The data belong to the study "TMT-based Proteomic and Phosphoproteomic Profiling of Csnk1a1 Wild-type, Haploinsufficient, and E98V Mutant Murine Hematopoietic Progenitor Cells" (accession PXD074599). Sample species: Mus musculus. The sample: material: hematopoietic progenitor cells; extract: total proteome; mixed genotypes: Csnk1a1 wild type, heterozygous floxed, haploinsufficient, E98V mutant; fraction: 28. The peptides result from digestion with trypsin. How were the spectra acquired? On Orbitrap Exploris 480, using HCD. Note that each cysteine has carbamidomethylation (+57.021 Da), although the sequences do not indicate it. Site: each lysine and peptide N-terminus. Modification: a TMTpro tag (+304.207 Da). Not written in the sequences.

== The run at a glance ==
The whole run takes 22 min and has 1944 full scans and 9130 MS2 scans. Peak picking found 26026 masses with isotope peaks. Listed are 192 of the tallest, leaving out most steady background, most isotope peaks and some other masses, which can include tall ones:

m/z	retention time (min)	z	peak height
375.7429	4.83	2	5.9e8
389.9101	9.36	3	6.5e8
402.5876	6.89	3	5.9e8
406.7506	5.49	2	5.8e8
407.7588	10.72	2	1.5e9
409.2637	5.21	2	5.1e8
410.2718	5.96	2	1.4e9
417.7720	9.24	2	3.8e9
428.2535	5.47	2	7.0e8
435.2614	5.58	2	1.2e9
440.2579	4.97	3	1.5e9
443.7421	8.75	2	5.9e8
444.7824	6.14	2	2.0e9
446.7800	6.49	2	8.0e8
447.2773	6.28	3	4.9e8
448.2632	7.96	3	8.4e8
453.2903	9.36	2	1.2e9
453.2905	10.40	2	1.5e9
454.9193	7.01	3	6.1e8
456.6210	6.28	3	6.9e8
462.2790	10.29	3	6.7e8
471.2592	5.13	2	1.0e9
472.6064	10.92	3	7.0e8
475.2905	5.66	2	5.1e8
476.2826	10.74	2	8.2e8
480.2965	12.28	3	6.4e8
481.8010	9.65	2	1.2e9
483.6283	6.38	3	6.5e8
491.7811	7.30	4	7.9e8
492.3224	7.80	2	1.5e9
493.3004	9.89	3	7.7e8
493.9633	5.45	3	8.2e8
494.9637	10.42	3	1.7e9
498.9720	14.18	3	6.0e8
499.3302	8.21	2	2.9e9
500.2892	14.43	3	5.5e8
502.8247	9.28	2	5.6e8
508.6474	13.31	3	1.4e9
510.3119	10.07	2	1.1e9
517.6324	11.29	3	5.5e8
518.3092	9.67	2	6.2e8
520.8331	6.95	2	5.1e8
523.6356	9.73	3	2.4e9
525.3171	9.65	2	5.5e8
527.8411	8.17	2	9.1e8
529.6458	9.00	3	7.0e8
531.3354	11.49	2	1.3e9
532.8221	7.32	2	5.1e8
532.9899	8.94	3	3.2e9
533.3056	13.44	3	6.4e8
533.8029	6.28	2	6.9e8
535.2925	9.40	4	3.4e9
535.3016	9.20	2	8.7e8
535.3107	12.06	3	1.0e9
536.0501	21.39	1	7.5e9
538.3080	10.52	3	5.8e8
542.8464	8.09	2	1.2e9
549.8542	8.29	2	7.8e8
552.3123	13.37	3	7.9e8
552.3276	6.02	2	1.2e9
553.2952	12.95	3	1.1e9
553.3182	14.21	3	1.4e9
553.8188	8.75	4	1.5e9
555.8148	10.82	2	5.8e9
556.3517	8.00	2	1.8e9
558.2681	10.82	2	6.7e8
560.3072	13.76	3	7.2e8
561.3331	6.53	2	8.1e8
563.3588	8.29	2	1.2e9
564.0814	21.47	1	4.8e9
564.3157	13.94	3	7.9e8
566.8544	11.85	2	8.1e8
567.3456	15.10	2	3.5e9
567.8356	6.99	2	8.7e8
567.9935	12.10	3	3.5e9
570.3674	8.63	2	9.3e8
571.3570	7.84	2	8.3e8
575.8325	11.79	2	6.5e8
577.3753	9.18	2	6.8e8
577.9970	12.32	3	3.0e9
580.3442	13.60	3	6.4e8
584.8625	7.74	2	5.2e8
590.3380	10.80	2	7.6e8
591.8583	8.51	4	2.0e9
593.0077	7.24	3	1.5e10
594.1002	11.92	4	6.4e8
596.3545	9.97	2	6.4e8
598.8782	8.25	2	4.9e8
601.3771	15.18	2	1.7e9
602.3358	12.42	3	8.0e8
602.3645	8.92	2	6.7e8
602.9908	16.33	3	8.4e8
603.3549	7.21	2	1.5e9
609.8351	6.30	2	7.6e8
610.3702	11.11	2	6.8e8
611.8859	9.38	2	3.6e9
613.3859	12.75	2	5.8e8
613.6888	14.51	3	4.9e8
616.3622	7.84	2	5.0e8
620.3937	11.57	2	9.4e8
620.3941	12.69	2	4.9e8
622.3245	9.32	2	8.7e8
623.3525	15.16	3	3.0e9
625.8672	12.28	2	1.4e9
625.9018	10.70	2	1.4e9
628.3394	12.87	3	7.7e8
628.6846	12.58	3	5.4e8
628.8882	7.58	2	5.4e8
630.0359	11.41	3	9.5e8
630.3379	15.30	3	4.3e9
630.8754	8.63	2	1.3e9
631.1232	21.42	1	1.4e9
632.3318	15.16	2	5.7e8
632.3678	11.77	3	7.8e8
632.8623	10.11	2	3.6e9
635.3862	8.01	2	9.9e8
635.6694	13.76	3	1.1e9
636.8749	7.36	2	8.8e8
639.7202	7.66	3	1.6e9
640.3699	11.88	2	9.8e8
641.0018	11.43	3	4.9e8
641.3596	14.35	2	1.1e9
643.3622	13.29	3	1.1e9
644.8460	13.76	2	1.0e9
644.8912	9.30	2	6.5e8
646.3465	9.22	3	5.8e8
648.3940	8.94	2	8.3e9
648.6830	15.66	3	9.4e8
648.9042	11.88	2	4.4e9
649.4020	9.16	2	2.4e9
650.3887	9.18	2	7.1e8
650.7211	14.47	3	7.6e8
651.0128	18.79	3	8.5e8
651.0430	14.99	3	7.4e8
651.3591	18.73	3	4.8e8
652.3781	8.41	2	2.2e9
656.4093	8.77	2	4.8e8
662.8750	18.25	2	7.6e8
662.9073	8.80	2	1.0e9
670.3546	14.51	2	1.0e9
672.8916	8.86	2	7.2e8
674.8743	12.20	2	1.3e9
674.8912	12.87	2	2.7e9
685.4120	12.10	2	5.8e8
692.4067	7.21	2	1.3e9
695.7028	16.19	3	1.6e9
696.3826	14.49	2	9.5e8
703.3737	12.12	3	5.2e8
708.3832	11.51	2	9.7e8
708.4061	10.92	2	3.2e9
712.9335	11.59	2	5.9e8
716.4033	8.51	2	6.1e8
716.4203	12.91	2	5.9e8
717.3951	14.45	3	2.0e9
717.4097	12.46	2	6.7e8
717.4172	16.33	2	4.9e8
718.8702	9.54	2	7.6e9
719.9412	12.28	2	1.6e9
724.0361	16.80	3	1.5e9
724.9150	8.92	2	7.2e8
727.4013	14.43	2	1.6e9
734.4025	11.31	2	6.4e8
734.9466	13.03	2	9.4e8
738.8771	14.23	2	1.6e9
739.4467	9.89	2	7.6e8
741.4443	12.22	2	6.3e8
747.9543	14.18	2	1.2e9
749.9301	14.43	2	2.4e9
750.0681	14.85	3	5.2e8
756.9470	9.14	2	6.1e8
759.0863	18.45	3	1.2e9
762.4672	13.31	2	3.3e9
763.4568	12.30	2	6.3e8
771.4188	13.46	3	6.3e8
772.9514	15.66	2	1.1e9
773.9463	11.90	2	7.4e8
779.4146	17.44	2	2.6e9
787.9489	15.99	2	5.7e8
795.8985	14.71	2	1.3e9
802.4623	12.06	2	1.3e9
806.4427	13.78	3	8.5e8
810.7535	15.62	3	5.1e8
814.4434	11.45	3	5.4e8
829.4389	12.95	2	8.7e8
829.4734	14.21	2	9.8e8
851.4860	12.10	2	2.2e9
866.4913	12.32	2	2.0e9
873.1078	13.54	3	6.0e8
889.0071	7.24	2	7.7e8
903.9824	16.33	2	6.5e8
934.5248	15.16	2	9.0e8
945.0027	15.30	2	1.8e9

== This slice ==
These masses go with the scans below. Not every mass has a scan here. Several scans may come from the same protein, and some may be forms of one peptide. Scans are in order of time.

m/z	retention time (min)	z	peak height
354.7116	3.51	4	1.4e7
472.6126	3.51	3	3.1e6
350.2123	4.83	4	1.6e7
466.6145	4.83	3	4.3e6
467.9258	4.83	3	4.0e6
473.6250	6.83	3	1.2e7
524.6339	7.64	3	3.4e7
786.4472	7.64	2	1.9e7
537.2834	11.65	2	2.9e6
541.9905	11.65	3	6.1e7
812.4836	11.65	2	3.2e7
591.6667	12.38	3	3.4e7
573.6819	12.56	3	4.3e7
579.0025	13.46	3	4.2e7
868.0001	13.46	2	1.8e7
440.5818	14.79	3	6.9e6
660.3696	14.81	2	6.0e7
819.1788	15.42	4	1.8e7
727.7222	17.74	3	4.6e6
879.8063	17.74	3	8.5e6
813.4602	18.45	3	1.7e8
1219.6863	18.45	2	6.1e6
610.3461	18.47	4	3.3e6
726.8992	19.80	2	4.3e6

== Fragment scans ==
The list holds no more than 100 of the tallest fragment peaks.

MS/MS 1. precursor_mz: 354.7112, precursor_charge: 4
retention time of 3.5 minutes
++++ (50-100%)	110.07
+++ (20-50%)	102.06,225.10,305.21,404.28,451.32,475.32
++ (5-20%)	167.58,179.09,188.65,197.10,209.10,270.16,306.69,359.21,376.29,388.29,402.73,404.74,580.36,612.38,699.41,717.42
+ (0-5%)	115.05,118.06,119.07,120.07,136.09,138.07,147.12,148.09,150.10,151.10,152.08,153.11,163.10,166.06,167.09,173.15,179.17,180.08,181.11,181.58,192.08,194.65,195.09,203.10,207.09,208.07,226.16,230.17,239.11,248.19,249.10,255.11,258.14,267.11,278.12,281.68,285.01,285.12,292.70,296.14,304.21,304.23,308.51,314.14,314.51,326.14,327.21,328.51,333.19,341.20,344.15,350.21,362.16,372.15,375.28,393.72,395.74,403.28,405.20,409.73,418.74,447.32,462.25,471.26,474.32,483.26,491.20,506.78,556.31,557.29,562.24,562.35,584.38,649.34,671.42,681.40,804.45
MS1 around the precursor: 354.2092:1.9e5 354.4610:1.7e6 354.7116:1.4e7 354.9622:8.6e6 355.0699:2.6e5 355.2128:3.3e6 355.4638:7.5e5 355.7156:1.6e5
Interpreted peaks:
  451.32 y1
  226.16 y1^2+
  580.36 y2
  717.42 y3
  359.21 y3^2+
  804.45 y4
  402.73 y4^2+
  471.26 y5^2+
  314.51 y5^3+
  506.78 y6^2+
  404.28 b1
  475.32 b2
  612.38 b3
  306.69 b3^2+
  699.41 b4
  350.21 b4^2+
  418.74 b5^2+
  483.26 b6^2+
  562.35 y2-H2O
  281.68 y2-H2O^2+
  393.72 y4-H2O^2+
  462.25 y5-H2O^2+
  681.40 b4-H2O
  341.20 b4-H2O^2+
  409.73 b5-H2O^2+
  376.29 a1
  447.32 a2
  584.38 a3
  671.42 a4
  181.11 int AH-CO
  197.10 int HS-CO
  207.09 int HS-H2O
  209.10 int AH
  225.10 int HS
  239.11 int HE-CO
  249.10 int HE-H2O
  267.11 int HE
  278.12 int AHS-H2O
  296.14 int AHS
  344.15 int HSH-H2O
  362.16 int HSH
  491.20 int HSHE
  102.06 imm. E
  110.07 imm. H
  305.21 whole tag
Top candidate: VAHSHEK
ID confidence: firm
Protein: Elongin-A (Eloa, Q8CB77)

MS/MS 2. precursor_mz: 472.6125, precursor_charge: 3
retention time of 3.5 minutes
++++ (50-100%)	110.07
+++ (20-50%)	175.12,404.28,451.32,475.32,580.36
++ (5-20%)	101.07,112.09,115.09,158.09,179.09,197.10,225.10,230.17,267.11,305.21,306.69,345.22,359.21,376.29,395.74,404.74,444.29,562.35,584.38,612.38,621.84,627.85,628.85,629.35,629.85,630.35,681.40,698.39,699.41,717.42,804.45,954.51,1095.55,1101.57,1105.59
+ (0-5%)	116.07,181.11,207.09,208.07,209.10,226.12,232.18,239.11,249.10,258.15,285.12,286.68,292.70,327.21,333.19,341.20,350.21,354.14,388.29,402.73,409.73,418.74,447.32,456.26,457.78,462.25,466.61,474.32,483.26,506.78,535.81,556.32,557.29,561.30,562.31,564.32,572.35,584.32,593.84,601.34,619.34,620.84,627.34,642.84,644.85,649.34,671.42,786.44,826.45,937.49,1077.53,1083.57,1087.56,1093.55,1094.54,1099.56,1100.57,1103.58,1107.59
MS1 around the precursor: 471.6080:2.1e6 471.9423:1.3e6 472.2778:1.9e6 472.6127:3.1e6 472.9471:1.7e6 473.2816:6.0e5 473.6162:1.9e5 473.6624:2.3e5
Same neutral mass as scan 1, in a different charge state and at about the same time. Shared peaks include scan 1's b6^2+, y1, y2, y3, y3^2+, y4, y4^2+ and y6^2+.
Interpreted peaks:
  451.32 y1
  580.36 y2
  717.42 y3
  359.21 y3^2+
  804.45 y4
  402.73 y4^2+
  506.78 y6^2+
  404.28 b1
  475.32 b2
  612.38 b3
  306.69 b3^2+
  699.41 b4
  350.21 b4^2+
  418.74 b5^2+
  483.26 b6^2+
  562.35 y2-H2O
  786.44 y4-H2O
  462.25 y5-H2O^2+
  681.40 b4-H2O
  341.20 b4-H2O^2+
  409.73 b5-H2O^2+
  376.29 a1
  447.32 a2
  584.38 a3
  671.42 a4
  466.61 prec-H2O^3+
  181.11 int AH-CO
  197.10 int HS-CO
  207.09 int HS-H2O
  209.10 int AH
  225.10 int HS
  239.11 int HE-CO
  249.10 int HE-H2O
  267.11 int HE
  354.14 int SHE
  110.07 imm. H
  305.21 whole tag
Top candidate: VAHSHEK
ID confidence: firm
Protein: Elongin-A (Eloa, Q8CB77)

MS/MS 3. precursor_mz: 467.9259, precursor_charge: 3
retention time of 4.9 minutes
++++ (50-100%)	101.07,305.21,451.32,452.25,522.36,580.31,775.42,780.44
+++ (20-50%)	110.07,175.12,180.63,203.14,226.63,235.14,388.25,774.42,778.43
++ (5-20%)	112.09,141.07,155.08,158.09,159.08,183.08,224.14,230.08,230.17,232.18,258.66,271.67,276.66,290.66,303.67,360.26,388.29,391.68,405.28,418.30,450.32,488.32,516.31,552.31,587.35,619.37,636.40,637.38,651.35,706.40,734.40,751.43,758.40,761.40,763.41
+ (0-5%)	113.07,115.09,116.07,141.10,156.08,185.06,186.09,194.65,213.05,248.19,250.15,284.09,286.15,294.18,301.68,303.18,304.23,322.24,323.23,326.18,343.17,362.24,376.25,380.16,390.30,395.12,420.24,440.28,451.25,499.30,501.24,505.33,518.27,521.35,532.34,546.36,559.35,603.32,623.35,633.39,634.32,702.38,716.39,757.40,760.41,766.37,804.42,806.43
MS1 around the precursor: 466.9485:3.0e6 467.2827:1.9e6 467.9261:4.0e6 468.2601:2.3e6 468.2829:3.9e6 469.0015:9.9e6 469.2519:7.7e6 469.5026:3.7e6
Interpreted peaks: no assignments
Top candidate: no confident match

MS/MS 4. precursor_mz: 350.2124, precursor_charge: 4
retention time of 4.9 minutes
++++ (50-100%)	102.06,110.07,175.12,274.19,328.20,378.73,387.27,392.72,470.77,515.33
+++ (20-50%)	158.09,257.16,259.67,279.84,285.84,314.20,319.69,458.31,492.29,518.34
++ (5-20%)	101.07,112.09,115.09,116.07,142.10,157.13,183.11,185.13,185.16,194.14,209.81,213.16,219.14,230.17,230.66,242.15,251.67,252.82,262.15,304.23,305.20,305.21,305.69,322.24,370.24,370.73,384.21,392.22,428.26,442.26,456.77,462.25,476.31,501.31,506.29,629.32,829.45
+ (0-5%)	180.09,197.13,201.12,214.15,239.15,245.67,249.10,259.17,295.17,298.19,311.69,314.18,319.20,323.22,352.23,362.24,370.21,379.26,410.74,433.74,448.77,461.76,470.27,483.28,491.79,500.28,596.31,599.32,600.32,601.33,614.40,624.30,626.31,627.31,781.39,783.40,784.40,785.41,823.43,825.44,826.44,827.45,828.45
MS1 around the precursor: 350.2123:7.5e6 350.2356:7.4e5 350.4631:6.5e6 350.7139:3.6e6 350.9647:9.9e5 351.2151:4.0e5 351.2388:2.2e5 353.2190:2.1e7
Interpreted peaks:
  175.12 y1
  274.19 y2
  387.27 y3
  194.14 y3^2+
  458.31 y4
  515.33 y5
  614.40 y6
  362.24 b1
  518.34 b2
  259.67 b2^2+
  328.20 b3^2+
  219.14 b3^3+
  392.72 b4^2+
  262.15 b4^3+
  442.26 b5^2+
  295.17 b5^3+
  470.77 b6^2+
  314.18 b6^3+
  506.29 b7^2+
  158.09 y1-NH3
  257.16 y2-NH3
  370.24 y3-NH3
  501.31 b2-NH3
  319.20 b3-H2O^2+
  319.69 b3-NH3^2+
  384.21 b4-NH3^2+
  433.74 b5-NH3^2+
  461.76 b6-H2O^2+
  462.25 b6-NH3^2+
  157.13 int AL-CO
  185.13 int AL
  185.16 int LV-CO
  213.16 int LV
  242.15 int GAL
  102.06 imm. E
  110.07 imm. H
  112.09 imm. R-NH3
  305.21 whole tag
Top candidate: GRHEVGALVR
ID confidence: firm
Protein: U3 small nucleolar ribonucleoprotein protein IMP4 (Imp4, Q8VHZ7)

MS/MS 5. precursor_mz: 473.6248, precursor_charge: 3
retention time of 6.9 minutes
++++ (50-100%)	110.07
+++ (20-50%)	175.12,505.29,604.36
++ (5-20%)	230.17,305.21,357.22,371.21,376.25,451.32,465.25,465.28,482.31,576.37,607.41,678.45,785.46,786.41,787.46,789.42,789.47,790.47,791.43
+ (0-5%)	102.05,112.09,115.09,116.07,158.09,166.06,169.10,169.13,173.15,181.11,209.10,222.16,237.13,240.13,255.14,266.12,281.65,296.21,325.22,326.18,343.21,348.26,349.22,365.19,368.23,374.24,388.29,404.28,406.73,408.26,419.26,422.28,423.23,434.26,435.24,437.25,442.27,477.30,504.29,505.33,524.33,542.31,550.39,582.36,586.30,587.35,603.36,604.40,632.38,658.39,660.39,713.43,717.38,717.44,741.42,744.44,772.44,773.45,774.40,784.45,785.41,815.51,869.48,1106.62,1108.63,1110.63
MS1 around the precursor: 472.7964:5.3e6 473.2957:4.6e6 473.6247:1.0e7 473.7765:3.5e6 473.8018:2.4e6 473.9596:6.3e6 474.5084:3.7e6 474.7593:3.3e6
Interpreted peaks:
  451.32 y1
  550.39 y2
  607.41 y3
  678.45 y4
  815.51 y5
  408.26 y5^2+
  376.25 b1
  505.29 b2
  604.36 b3
  741.42 b4
  371.21 b4^2+
  406.73 b5^2+
  869.48 b6
  435.24 b6^2+
  348.26 a1
  477.30 a2
  576.37 a3
  713.43 a4
  181.11 int HA-CO
  209.10 int HA
  237.13 int VH
  266.12 int HAG
  365.19 int VHAG
  102.05 imm. E
  110.07 imm. H
  305.21 whole tag
Top candidate: AEVHAGVK
ID confidence: firm
Protein: Chondroitin sulfate N-acetylgalactosaminyltransferase 1 (Csgalnact1, Q8BJQ9)

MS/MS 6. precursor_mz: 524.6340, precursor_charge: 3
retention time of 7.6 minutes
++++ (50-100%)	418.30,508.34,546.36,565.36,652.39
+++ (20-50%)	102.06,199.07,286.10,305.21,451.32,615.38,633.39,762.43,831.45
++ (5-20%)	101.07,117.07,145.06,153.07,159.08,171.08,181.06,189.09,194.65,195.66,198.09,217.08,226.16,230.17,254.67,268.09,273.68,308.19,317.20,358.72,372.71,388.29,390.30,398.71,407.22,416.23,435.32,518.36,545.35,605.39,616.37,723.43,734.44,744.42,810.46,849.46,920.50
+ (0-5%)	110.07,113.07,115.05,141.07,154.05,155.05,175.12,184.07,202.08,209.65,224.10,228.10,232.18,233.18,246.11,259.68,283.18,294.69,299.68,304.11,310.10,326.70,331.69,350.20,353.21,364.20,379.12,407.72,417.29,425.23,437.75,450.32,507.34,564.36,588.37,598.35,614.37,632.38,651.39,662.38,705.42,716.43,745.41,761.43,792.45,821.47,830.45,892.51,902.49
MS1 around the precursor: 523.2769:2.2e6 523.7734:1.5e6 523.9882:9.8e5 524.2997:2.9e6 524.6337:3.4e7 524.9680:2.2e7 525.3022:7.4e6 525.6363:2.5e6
Interpreted peaks:
  451.32 y1
  226.16 y1^2+
  508.34 y2
  254.67 y2^2+
  565.36 y3
  283.18 y3^2+
  652.39 y4
  326.70 y4^2+
  723.43 y5
  810.46 y6
  418.30 b1
  546.36 b2
  633.39 b3
  762.43 b4
  849.46 b5
  920.50 b6
  705.42 y5-H2O
  353.21 y5-H2O^2+
  792.45 y6-H2O
  615.38 b3-H2O
  616.37 b3-NH3
  744.42 b4-H2O
  745.41 b4-NH3
  831.45 b5-H2O
  902.49 b6-H2O
  390.30 a1
  518.36 a2
  605.39 a3
  734.44 a4
  821.47 a5
  892.51 a6
  115.05 int GG
  117.07 int SG-CO
  141.07 int SA-H2O
  145.06 int SG
  159.08 int SA
  184.07 int SGG-H2O
  189.09 int SE-CO
  199.07 int SE-H2O
  202.08 int SGG
  217.08 int SE
  228.10 int SAS-H2O
  246.11 int SAS
  286.10 int SES-H2O
  304.11 int SES
  101.07 imm. Q
  102.06 imm. E
  305.21 whole tag
Top candidate: LQSESASGGK
ID confidence: firm
Protein: Exosome RNA helicase MTR4 (Mtrex, Q9CZU3)

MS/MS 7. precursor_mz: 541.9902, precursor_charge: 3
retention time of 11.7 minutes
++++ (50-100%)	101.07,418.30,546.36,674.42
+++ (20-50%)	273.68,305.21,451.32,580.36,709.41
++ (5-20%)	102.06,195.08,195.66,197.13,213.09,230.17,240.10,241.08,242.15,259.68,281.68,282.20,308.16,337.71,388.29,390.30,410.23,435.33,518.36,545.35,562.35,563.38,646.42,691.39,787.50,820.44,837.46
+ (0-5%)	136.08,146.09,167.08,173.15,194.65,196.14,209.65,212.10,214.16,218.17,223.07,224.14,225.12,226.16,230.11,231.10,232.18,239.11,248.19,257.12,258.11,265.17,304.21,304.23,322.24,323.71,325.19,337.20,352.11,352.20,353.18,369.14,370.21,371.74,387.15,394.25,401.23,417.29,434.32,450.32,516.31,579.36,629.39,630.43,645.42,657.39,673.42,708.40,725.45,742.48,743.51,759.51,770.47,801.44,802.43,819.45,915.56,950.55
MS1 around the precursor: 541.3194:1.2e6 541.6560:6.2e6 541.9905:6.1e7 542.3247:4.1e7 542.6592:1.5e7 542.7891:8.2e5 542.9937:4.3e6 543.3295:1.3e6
Interpreted peaks:
  451.32 y1
  226.16 y1^2+
  580.36 y2
  709.41 y3
  837.46 y4
  950.55 y5
  418.30 b1
  546.36 b2
  674.42 b3
  787.50 b4
  915.56 b5
  562.35 y2-H2O
  281.68 y2-H2O^2+
  691.39 y3-H2O
  819.45 y4-H2O
  820.44 y4-NH3
  410.23 y4-H2O^2+
  657.39 b3-NH3
  770.47 b4-NH3
  390.30 a1
  518.36 a2
  646.42 a3
  759.51 a4
  214.16 int QL-CO
  230.11 int QE-CO
  240.10 int QE-H2O
  242.15 int QL
  257.12 int QQ
  258.11 int QE
  369.14 int QEE-H2O
  370.21 int QQL
  387.15 int QEE
  101.07 imm. Q
  102.06 imm. E
  305.21 whole tag
Top candidate: LQQLQEEK
ID confidence: tentative
Next best: IQQLQEEK (tentative)
Protein: Protein FAM184B (Fam184b, Q0KK56) (or a close relative)

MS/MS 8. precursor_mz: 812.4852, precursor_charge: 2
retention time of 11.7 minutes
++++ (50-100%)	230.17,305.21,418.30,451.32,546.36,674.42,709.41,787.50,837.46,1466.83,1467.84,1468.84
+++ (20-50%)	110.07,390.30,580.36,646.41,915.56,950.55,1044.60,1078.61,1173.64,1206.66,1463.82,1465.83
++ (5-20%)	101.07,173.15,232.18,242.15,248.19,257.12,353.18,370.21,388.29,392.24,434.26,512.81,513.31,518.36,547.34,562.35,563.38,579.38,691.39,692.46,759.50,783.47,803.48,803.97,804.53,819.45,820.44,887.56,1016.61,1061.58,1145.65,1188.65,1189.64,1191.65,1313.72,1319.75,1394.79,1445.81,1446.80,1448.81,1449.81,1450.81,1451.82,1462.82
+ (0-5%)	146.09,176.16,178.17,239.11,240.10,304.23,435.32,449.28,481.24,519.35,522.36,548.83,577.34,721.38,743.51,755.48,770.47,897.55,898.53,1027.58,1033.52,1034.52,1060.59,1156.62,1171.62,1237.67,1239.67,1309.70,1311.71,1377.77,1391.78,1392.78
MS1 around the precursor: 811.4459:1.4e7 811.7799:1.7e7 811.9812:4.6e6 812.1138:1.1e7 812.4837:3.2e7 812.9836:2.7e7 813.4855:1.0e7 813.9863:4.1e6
Interpreted peaks:
  451.32 y1
  580.36 y2
  709.41 y3
  837.46 y4
  950.55 y5
  1078.61 y6
  1206.66 y7
  418.30 b1
  546.36 b2
  674.42 b3
  787.50 b4
  915.56 b5
  1044.60 b6
  1173.64 b7
  562.35 y2-H2O
  691.39 y3-H2O
  819.45 y4-H2O
  820.44 y4-NH3
  1060.59 y6-H2O
  1061.58 y6-NH3
  1188.65 y7-H2O
  1189.64 y7-NH3
  770.47 b4-NH3
  897.55 b5-H2O
  898.53 b5-NH3
  1027.58 b6-NH3
  1156.62 b7-NH3
  390.30 a1
  518.36 a2
  759.50 a4
  887.56 a5
  1016.61 a6
  1145.65 a7
  803.48 prec-H2O^2+
  803.97 prec-NH3^2+
  242.15 int QL
  257.12 int QQ
  370.21 int QQL
  101.07 imm. Q
  305.21 whole tag
Top candidate: LQQLQEEK
ID confidence: tentative
Next best: IQQLQEEK (tentative)
Protein: Protein FAM184B (Fam184b, Q0KK56) (or a close relative)

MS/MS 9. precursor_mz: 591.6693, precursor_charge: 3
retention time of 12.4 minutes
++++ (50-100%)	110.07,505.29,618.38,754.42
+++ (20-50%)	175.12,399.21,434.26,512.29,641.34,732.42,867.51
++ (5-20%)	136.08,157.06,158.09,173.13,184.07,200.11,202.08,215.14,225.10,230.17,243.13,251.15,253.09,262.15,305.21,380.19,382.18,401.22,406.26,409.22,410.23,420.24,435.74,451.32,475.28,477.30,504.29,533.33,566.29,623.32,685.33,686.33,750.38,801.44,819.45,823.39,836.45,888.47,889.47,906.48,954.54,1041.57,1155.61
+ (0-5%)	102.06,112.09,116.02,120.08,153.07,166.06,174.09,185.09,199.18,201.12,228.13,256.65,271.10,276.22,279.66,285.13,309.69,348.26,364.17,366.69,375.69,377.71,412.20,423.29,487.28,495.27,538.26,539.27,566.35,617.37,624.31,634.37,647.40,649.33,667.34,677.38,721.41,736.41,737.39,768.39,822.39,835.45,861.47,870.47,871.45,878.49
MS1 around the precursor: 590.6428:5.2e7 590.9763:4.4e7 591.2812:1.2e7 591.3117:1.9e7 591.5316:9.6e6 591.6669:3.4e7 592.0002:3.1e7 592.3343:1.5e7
Interpreted peaks:
  175.12 y1
  262.15 y2
  399.21 y3
  200.11 y3^2+
  512.29 y4
  256.65 y4^2+
  641.34 y5
  754.42 y6
  377.71 y6^2+
  867.51 y7
  954.54 y8
  1041.57 y9
  1155.61 y10
  434.26 b1
  505.29 b2
  618.38 b3
  732.42 b4
  819.45 b5
  906.48 b6
  158.09 y1-NH3
  382.18 y3-NH3
  495.27 y4-NH3
  623.32 y5-H2O
  624.31 y5-NH3
  736.41 y6-H2O
  737.39 y6-NH3
  487.28 b2-H2O
  801.44 b5-H2O
  888.47 b6-H2O
  889.47 b6-NH3
  406.26 a1
  477.30 a2
  878.49 a6
  173.13 int SL-CO
  174.09 int NS-CO
  184.07 int NS-H2O
  201.12 int SL
  202.08 int NS
  215.14 int LE-CO
  225.10 int HS
  228.13 int IN
  243.13 int LE
  251.15 int IH
  380.19 int EIH
  102.06 imm. E
  110.07 imm. H
  112.09 imm. R-NH3
  305.21 whole tag
Top candidate: EAINSSLLEIHSR
ID confidence: good
Protein: Ras and Rab interactor 3 (Rin3, P59729)

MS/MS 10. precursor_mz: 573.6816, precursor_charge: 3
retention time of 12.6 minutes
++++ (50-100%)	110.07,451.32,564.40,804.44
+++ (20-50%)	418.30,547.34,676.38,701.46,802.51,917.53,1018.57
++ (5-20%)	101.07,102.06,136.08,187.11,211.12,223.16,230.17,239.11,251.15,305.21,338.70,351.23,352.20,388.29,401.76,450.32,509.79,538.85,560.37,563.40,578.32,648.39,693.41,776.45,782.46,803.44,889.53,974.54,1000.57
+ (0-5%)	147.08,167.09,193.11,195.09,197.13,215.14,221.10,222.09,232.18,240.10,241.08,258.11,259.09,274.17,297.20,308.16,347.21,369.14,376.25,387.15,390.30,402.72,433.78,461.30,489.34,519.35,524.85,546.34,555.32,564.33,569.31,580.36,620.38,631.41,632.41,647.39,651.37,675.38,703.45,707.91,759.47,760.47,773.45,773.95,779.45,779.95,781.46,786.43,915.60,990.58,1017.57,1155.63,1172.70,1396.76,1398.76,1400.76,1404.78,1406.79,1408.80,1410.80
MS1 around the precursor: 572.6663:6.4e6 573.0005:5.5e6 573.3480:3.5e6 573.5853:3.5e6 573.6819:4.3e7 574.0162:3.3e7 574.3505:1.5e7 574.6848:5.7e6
Interpreted peaks:
  451.32 y1
  564.40 y2
  701.46 y3
  351.23 y3^2+
  802.51 y4
  401.76 y4^2+
  915.60 y5
  1172.70 y7
  651.37 y8^2+
  418.30 b1
  547.34 b2
  676.38 b3
  804.44 b4
  917.53 b5
  1018.57 b6
  1155.63 b7
  578.32 b7^2+
  786.43 b4-H2O
  1000.57 b6-H2O
  569.31 b7-H2O^2+
  390.30 a1
  519.35 a2
  648.39 a3
  776.45 a4
  889.53 a5
  990.58 a6
  197.13 int IT-H2O
  211.12 int TH-CO
  215.14 int IT
  221.10 int TH-H2O
  223.16 int HI-CO
  239.11 int TH
  240.10 int EQ-H2O
  241.08 int EE-H2O
  251.15 int HI
  258.11 int EQ
  259.09 int EE
  352.20 int ITH
  369.14 int EEQ-H2O
  387.15 int EEQ
  101.07 imm. Q
  102.06 imm. E
  110.07 imm. H
  305.21 whole tag
Top candidate: LEEQITHIK
ID confidence: firm
Protein: HAUS augmin-like complex subunit 3 (Haus3, Q8QZX2)

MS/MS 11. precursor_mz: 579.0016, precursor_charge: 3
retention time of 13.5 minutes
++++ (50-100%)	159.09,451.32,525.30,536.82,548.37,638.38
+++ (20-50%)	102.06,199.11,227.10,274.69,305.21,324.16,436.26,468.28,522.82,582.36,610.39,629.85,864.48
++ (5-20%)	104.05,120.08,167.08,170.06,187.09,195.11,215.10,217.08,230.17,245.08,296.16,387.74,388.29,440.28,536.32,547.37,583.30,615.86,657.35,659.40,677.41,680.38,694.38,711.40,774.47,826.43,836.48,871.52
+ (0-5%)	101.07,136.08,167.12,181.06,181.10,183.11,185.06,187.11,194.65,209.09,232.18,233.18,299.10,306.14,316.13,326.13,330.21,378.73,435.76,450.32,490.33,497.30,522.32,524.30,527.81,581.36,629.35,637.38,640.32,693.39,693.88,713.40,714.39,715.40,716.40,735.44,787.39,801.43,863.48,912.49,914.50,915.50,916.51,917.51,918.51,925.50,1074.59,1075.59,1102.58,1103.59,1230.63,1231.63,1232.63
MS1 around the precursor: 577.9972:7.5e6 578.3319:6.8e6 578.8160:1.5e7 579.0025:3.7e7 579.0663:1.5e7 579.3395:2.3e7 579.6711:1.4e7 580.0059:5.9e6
Interpreted peaks:
  451.32 y1
  548.37 y2
  274.69 y2^2+
  677.41 y3
  774.47 y4
  387.74 y4^2+
  871.52 y5
  436.26 y5^2+
  468.28 b1
  525.30 b2
  638.38 b3
  735.44 b4
  864.48 b5
  659.40 y3-H2O
  330.21 y3-H2O^2+
  378.73 y4-H2O^2+
  440.28 a1
  497.30 a2
  610.39 a3
  836.48 a5
  167.12 int PP-CO
  195.11 int PP
  199.11 int PE-CO
  209.09 int PE-H2O
  227.10 int PE
  306.14 int PEP-H2O
  324.16 int PEP
  102.06 imm. E
  136.08 imm. Y
  305.21 whole tag
Top candidate: YGIPEPPEPK
ID confidence: firm
Protein: RNA-binding protein 5 (Rbm5, Q91YE7) (or a close relative)

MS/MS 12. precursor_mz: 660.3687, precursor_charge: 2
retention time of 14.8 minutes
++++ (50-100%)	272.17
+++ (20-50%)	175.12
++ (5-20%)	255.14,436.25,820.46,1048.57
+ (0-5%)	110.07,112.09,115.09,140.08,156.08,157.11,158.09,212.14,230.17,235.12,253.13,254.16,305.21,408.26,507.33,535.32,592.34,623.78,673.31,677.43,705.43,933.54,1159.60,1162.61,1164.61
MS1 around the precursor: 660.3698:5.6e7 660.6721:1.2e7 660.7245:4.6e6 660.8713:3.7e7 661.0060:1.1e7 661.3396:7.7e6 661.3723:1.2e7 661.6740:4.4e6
Interpreted peaks:
  175.12 y1
  272.17 y2
  436.25 b1
  535.32 b2
  592.34 b3
  705.43 b4
  820.46 b5
  933.54 b6
  1048.57 b7
  157.11 y1-H2O
  158.09 y1-NH3
  254.16 y2-H2O
  255.14 y2-NH3
  408.26 a1
  507.33 a2
  677.43 a4
  112.09 imm. R-NH3
  305.21 whole tag
Top candidate: MVGLDIDPR
ID confidence: firm
Protein: 7SK snRNA methylphosphate capping enzyme (Mepce, Q8K3A9)

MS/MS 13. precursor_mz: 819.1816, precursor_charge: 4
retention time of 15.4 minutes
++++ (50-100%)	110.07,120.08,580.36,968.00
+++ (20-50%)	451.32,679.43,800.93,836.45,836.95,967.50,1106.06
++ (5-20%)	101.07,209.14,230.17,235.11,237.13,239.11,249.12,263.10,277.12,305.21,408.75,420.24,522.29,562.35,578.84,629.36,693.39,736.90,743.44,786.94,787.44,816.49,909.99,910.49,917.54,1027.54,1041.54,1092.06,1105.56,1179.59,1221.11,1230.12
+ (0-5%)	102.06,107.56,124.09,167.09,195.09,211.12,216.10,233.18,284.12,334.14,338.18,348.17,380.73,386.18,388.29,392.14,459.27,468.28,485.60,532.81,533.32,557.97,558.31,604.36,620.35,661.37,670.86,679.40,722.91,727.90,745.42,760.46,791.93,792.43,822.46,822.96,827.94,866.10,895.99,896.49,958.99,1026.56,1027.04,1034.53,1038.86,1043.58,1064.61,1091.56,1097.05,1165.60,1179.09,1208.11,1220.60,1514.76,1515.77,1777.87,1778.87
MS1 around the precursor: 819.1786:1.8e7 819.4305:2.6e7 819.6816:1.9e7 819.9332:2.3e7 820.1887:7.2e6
Interpreted peaks:
  451.32 y1
  580.36 y2
  679.43 y3
  816.49 y4
  408.75 y4^2+
  917.54 y5
  459.27 y5^2+
  1064.61 y6
  532.81 y6^2+
  670.86 y8^2+
  420.24 b1
  533.32 b2
  604.36 b3
  760.46 b4
  380.73 b4^2+
  1043.58 b7
  522.29 b7^2+
  578.84 b8^2+
  629.36 b9^2+
  693.39 b10^2+
  736.90 b11^2+
  800.93 b12^2+
  836.45 b13^2+
  909.99 b14^2+
  967.50 b15^2+
  1105.56 b17^2+
  1179.09 b18^2+
  562.35 y2-H2O
  743.44 b4-NH3
  1026.56 b7-NH3
  620.35 b9-H2O^2+
  727.90 b11-H2O^2+
  791.93 b12-H2O^2+
  827.94 b13-NH3^2+
  958.99 b15-NH3^2+
  1097.05 b17-NH3^2+
  1220.60 b19-H2O^2+
  1221.11 b19-NH3^2+
  209.14 int HV-CO
  211.12 int TH-CO
  216.10 int QS
  235.11 int FD-CO
  237.13 int HV
  239.11 int TH
  249.12 int FT
  263.10 int FD
  277.12 int FE
  284.12 int PGE
  334.14 int AFD
  338.18 int THV
  386.18 int FTH
  392.14 int DFE
  101.07 imm. Q
  102.06 imm. E
  110.07 imm. H
  120.08 imm. F
  305.21 whole tag
  792.43 b12-H2O^2+ isotope
  836.95 b13^2+ isotope
  910.49 b14^2+ isotope
  968.00 b15^2+ isotope
  1106.06 b17^2+ isotope
  1179.59 b18^2+ isotope
Top candidate: DLARPGEITQSQAFDFEFTHVEK
ID confidence: firm
Protein: Vacuolar protein sorting-associated protein 26B (Vps26b, Q8C0E2)

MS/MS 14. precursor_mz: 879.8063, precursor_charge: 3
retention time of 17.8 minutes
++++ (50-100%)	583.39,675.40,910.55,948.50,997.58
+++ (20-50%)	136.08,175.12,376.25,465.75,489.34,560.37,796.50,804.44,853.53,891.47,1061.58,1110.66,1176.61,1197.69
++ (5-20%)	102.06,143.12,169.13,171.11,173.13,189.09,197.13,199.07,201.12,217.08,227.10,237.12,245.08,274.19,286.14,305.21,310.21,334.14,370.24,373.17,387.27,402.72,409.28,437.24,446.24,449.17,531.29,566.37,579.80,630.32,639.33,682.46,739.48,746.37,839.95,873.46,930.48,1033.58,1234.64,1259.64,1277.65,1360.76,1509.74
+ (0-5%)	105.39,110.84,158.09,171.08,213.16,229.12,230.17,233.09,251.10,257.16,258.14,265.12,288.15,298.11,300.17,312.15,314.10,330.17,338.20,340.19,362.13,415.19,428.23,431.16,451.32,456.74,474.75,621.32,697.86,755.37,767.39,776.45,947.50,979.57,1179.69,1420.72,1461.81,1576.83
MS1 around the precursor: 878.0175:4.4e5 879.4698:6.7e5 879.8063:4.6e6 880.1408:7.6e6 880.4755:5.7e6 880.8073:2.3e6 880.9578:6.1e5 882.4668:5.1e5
Interpreted peaks:
  175.12 y1
  274.19 y2
  387.27 y3
  583.39 y5
  682.46 y6
  739.48 y7
  370.24 y7^2+
  796.50 y8
  853.53 y9
  910.55 y10
  997.58 y11
  1110.66 y12
  1197.69 y13
  1360.76 y14
  1461.81 y15
  1576.83 y16
  376.25 b1
  489.34 b2
  560.37 b3
  675.40 b4
  804.44 b5
  891.47 b6
  948.50 b7
  1061.58 b8
  1176.61 b9
  1277.65 b10
  158.09 y1-NH3
  257.16 y2-NH3
  566.37 y5-NH3
  979.57 y11-H2O
  1179.69 y13-H2O
  873.46 b6-H2O
  930.48 b7-H2O
  1259.64 b10-H2O
  1509.74 b12-H2O
  776.45 a5
  1033.58 a8
  143.12 int GL-CO
  169.13 int VP-CO
  171.11 int GL
  173.13 int SL-CO
  189.09 int ES-CO
  197.13 int VP
  199.07 int ES-H2O
  201.12 int SL
  213.16 int VL
  217.08 int ES
  229.12 int LD
  233.09 int YS-H2O
  237.12 int TY-CO
  245.08 int DE
  251.10 int YS
  258.14 int SGL
  265.12 int TY
  286.14 int GLD
  288.15 int SLS
  310.21 int PVL
  312.15 int LDT-H2O
  330.17 int LDT
  373.17 int SGLD
  409.28 int VPVL
  102.06 imm. E
  136.08 imm. Y
  305.21 whole tag
Top candidate: ALADESGLDTYSLSGGGGVPVLVR
ID confidence: firm
Protein: Alpha-N-acetylglucosaminidase (Naglu, O88325)

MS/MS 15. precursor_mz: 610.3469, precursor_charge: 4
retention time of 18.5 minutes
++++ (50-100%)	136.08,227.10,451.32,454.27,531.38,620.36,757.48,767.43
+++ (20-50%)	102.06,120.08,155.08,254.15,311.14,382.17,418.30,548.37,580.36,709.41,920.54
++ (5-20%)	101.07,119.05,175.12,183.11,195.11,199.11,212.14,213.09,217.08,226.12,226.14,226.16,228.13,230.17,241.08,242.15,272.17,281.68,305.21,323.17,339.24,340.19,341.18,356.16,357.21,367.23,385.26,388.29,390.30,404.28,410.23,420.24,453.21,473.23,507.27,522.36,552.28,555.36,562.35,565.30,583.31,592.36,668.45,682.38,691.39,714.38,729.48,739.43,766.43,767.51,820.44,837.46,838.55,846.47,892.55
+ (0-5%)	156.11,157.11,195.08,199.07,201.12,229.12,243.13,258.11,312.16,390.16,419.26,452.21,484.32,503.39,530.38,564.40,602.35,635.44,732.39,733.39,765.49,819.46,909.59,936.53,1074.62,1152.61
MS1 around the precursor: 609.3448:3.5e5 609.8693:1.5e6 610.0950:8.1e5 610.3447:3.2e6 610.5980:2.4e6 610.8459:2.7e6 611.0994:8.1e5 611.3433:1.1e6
Interpreted peaks:
  451.32 y1
  580.36 y2
  709.41 y3
  837.46 y4
  936.53 y5
  1152.61 y7
  418.30 b1
  531.38 b2
  757.48 b4
  920.54 b5
  1074.62 b7
  562.35 y2-H2O
  281.68 y2-H2O^2+
  691.39 y3-H2O
  819.46 y4-H2O
  820.44 y4-NH3
  410.23 y4-H2O^2+
  390.30 a1
  503.39 a2
  729.48 a4
  892.55 a5
  254.15 int PGV
  340.19 int LPE
  357.21 int GVLS
  367.23 int PGVL
  390.16 int PEY
  454.27 int PGVLS
  583.31 int PGVLSE
  101.07 imm. Q
  102.06 imm. E
  136.08 imm. Y
  305.21 whole tag
Top candidate: LLPEYPGVLSEVQEEK
ID confidence: firm
Protein: Dihydrofolate reductase (Dhfr, P00375)

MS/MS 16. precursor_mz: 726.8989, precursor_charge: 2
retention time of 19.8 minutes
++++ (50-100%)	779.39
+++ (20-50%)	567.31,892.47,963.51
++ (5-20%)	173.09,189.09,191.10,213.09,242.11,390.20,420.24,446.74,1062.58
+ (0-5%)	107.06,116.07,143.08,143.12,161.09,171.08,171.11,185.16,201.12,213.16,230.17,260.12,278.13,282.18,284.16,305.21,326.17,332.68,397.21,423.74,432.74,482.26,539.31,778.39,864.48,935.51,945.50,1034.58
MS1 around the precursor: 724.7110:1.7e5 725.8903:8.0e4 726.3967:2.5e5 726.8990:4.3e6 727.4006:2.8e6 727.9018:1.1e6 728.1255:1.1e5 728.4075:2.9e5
Interpreted peaks:
  191.10 y2
  278.13 y3
  420.24 b1
  567.31 b2
  779.39 b4
  892.47 b5
  963.51 b6
  1062.58 b7
  173.09 y2-H2O
  260.12 y3-H2O
  945.50 b6-H2O
  539.31 a2
  864.48 a5
  935.51 a6
  1034.58 a7
  143.12 int AV-CO
  161.09 int ST-CO
  171.08 int ST-H2O
  171.11 int AV
  185.16 int VL-CO
  189.09 int ST
  201.12 int LS
  213.09 int PD
  213.16 int VL
  326.17 int PDL
  397.21 int PDLA
  305.21 whole tag
Top candidate: DFPDLAVLSTA
ID confidence: firm
Protein: ADP-ribosylation factor-binding protein GGA2 (Gga2, Q6P5E6)

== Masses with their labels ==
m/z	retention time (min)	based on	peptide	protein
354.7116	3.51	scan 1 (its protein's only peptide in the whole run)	VAHSHEK	Eloa (rests on one peptide)
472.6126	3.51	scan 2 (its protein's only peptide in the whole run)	VAHSHEK	Eloa (rests on one peptide)
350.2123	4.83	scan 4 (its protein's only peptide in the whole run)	GRHEVGALVR	Imp4 (rests on one peptide)
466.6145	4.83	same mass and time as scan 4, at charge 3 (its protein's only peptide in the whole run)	GRHEVGALVR	Imp4 (rests on one peptide)
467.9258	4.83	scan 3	unlabelled	-
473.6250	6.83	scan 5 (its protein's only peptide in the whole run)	AEVHAGVK	Csgalnact1 (rests on one peptide)
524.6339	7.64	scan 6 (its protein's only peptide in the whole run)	LQSESASGGK	Mtrex (rests on one peptide)
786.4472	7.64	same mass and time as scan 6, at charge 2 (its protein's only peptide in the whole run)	LQSESASGGK	Mtrex (rests on one peptide)
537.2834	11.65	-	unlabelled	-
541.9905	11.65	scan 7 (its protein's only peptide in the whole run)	LQQLQEEK (I or L uncertain)	Fam184b (or a close relative) (rests on one peptide)
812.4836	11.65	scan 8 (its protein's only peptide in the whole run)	LQQLQEEK (I or L uncertain)	Fam184b (or a close relative) (rests on one peptide)
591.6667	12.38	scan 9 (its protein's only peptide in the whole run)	EAINSSLLEIHSR	Rin3 (rests on one peptide)
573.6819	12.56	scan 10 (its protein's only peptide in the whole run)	LEEQITHIK	Haus3 (rests on one peptide)
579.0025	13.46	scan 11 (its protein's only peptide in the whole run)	YGIPEPPEPK	Rbm5 (or a close relative) (rests on one peptide)
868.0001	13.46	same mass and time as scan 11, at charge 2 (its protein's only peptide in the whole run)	YGIPEPPEPK	Rbm5 (or a close relative) (rests on one peptide)
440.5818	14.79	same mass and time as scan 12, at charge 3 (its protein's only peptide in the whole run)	MVGLDIDPR	Mepce (rests on one peptide)
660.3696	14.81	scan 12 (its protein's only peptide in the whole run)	MVGLDIDPR	Mepce (rests on one peptide)
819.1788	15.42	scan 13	DLARPGEITQSQAFDFEFTHVEK	Vps26b
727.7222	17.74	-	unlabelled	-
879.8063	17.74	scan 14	ALADESGLDTYSLSGGGGVPVLVR	Naglu
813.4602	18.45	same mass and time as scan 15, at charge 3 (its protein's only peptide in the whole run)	LLPEYPGVLSEVQEEK	Dhfr (rests on one peptide)
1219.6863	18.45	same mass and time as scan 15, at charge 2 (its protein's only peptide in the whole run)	LLPEYPGVLSEVQEEK	Dhfr (rests on one peptide)
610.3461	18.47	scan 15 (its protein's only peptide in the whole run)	LLPEYPGVLSEVQEEK	Dhfr (rests on one peptide)
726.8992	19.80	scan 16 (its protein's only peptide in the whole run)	DFPDLAVLSTA	Gga2 (rests on one peptide)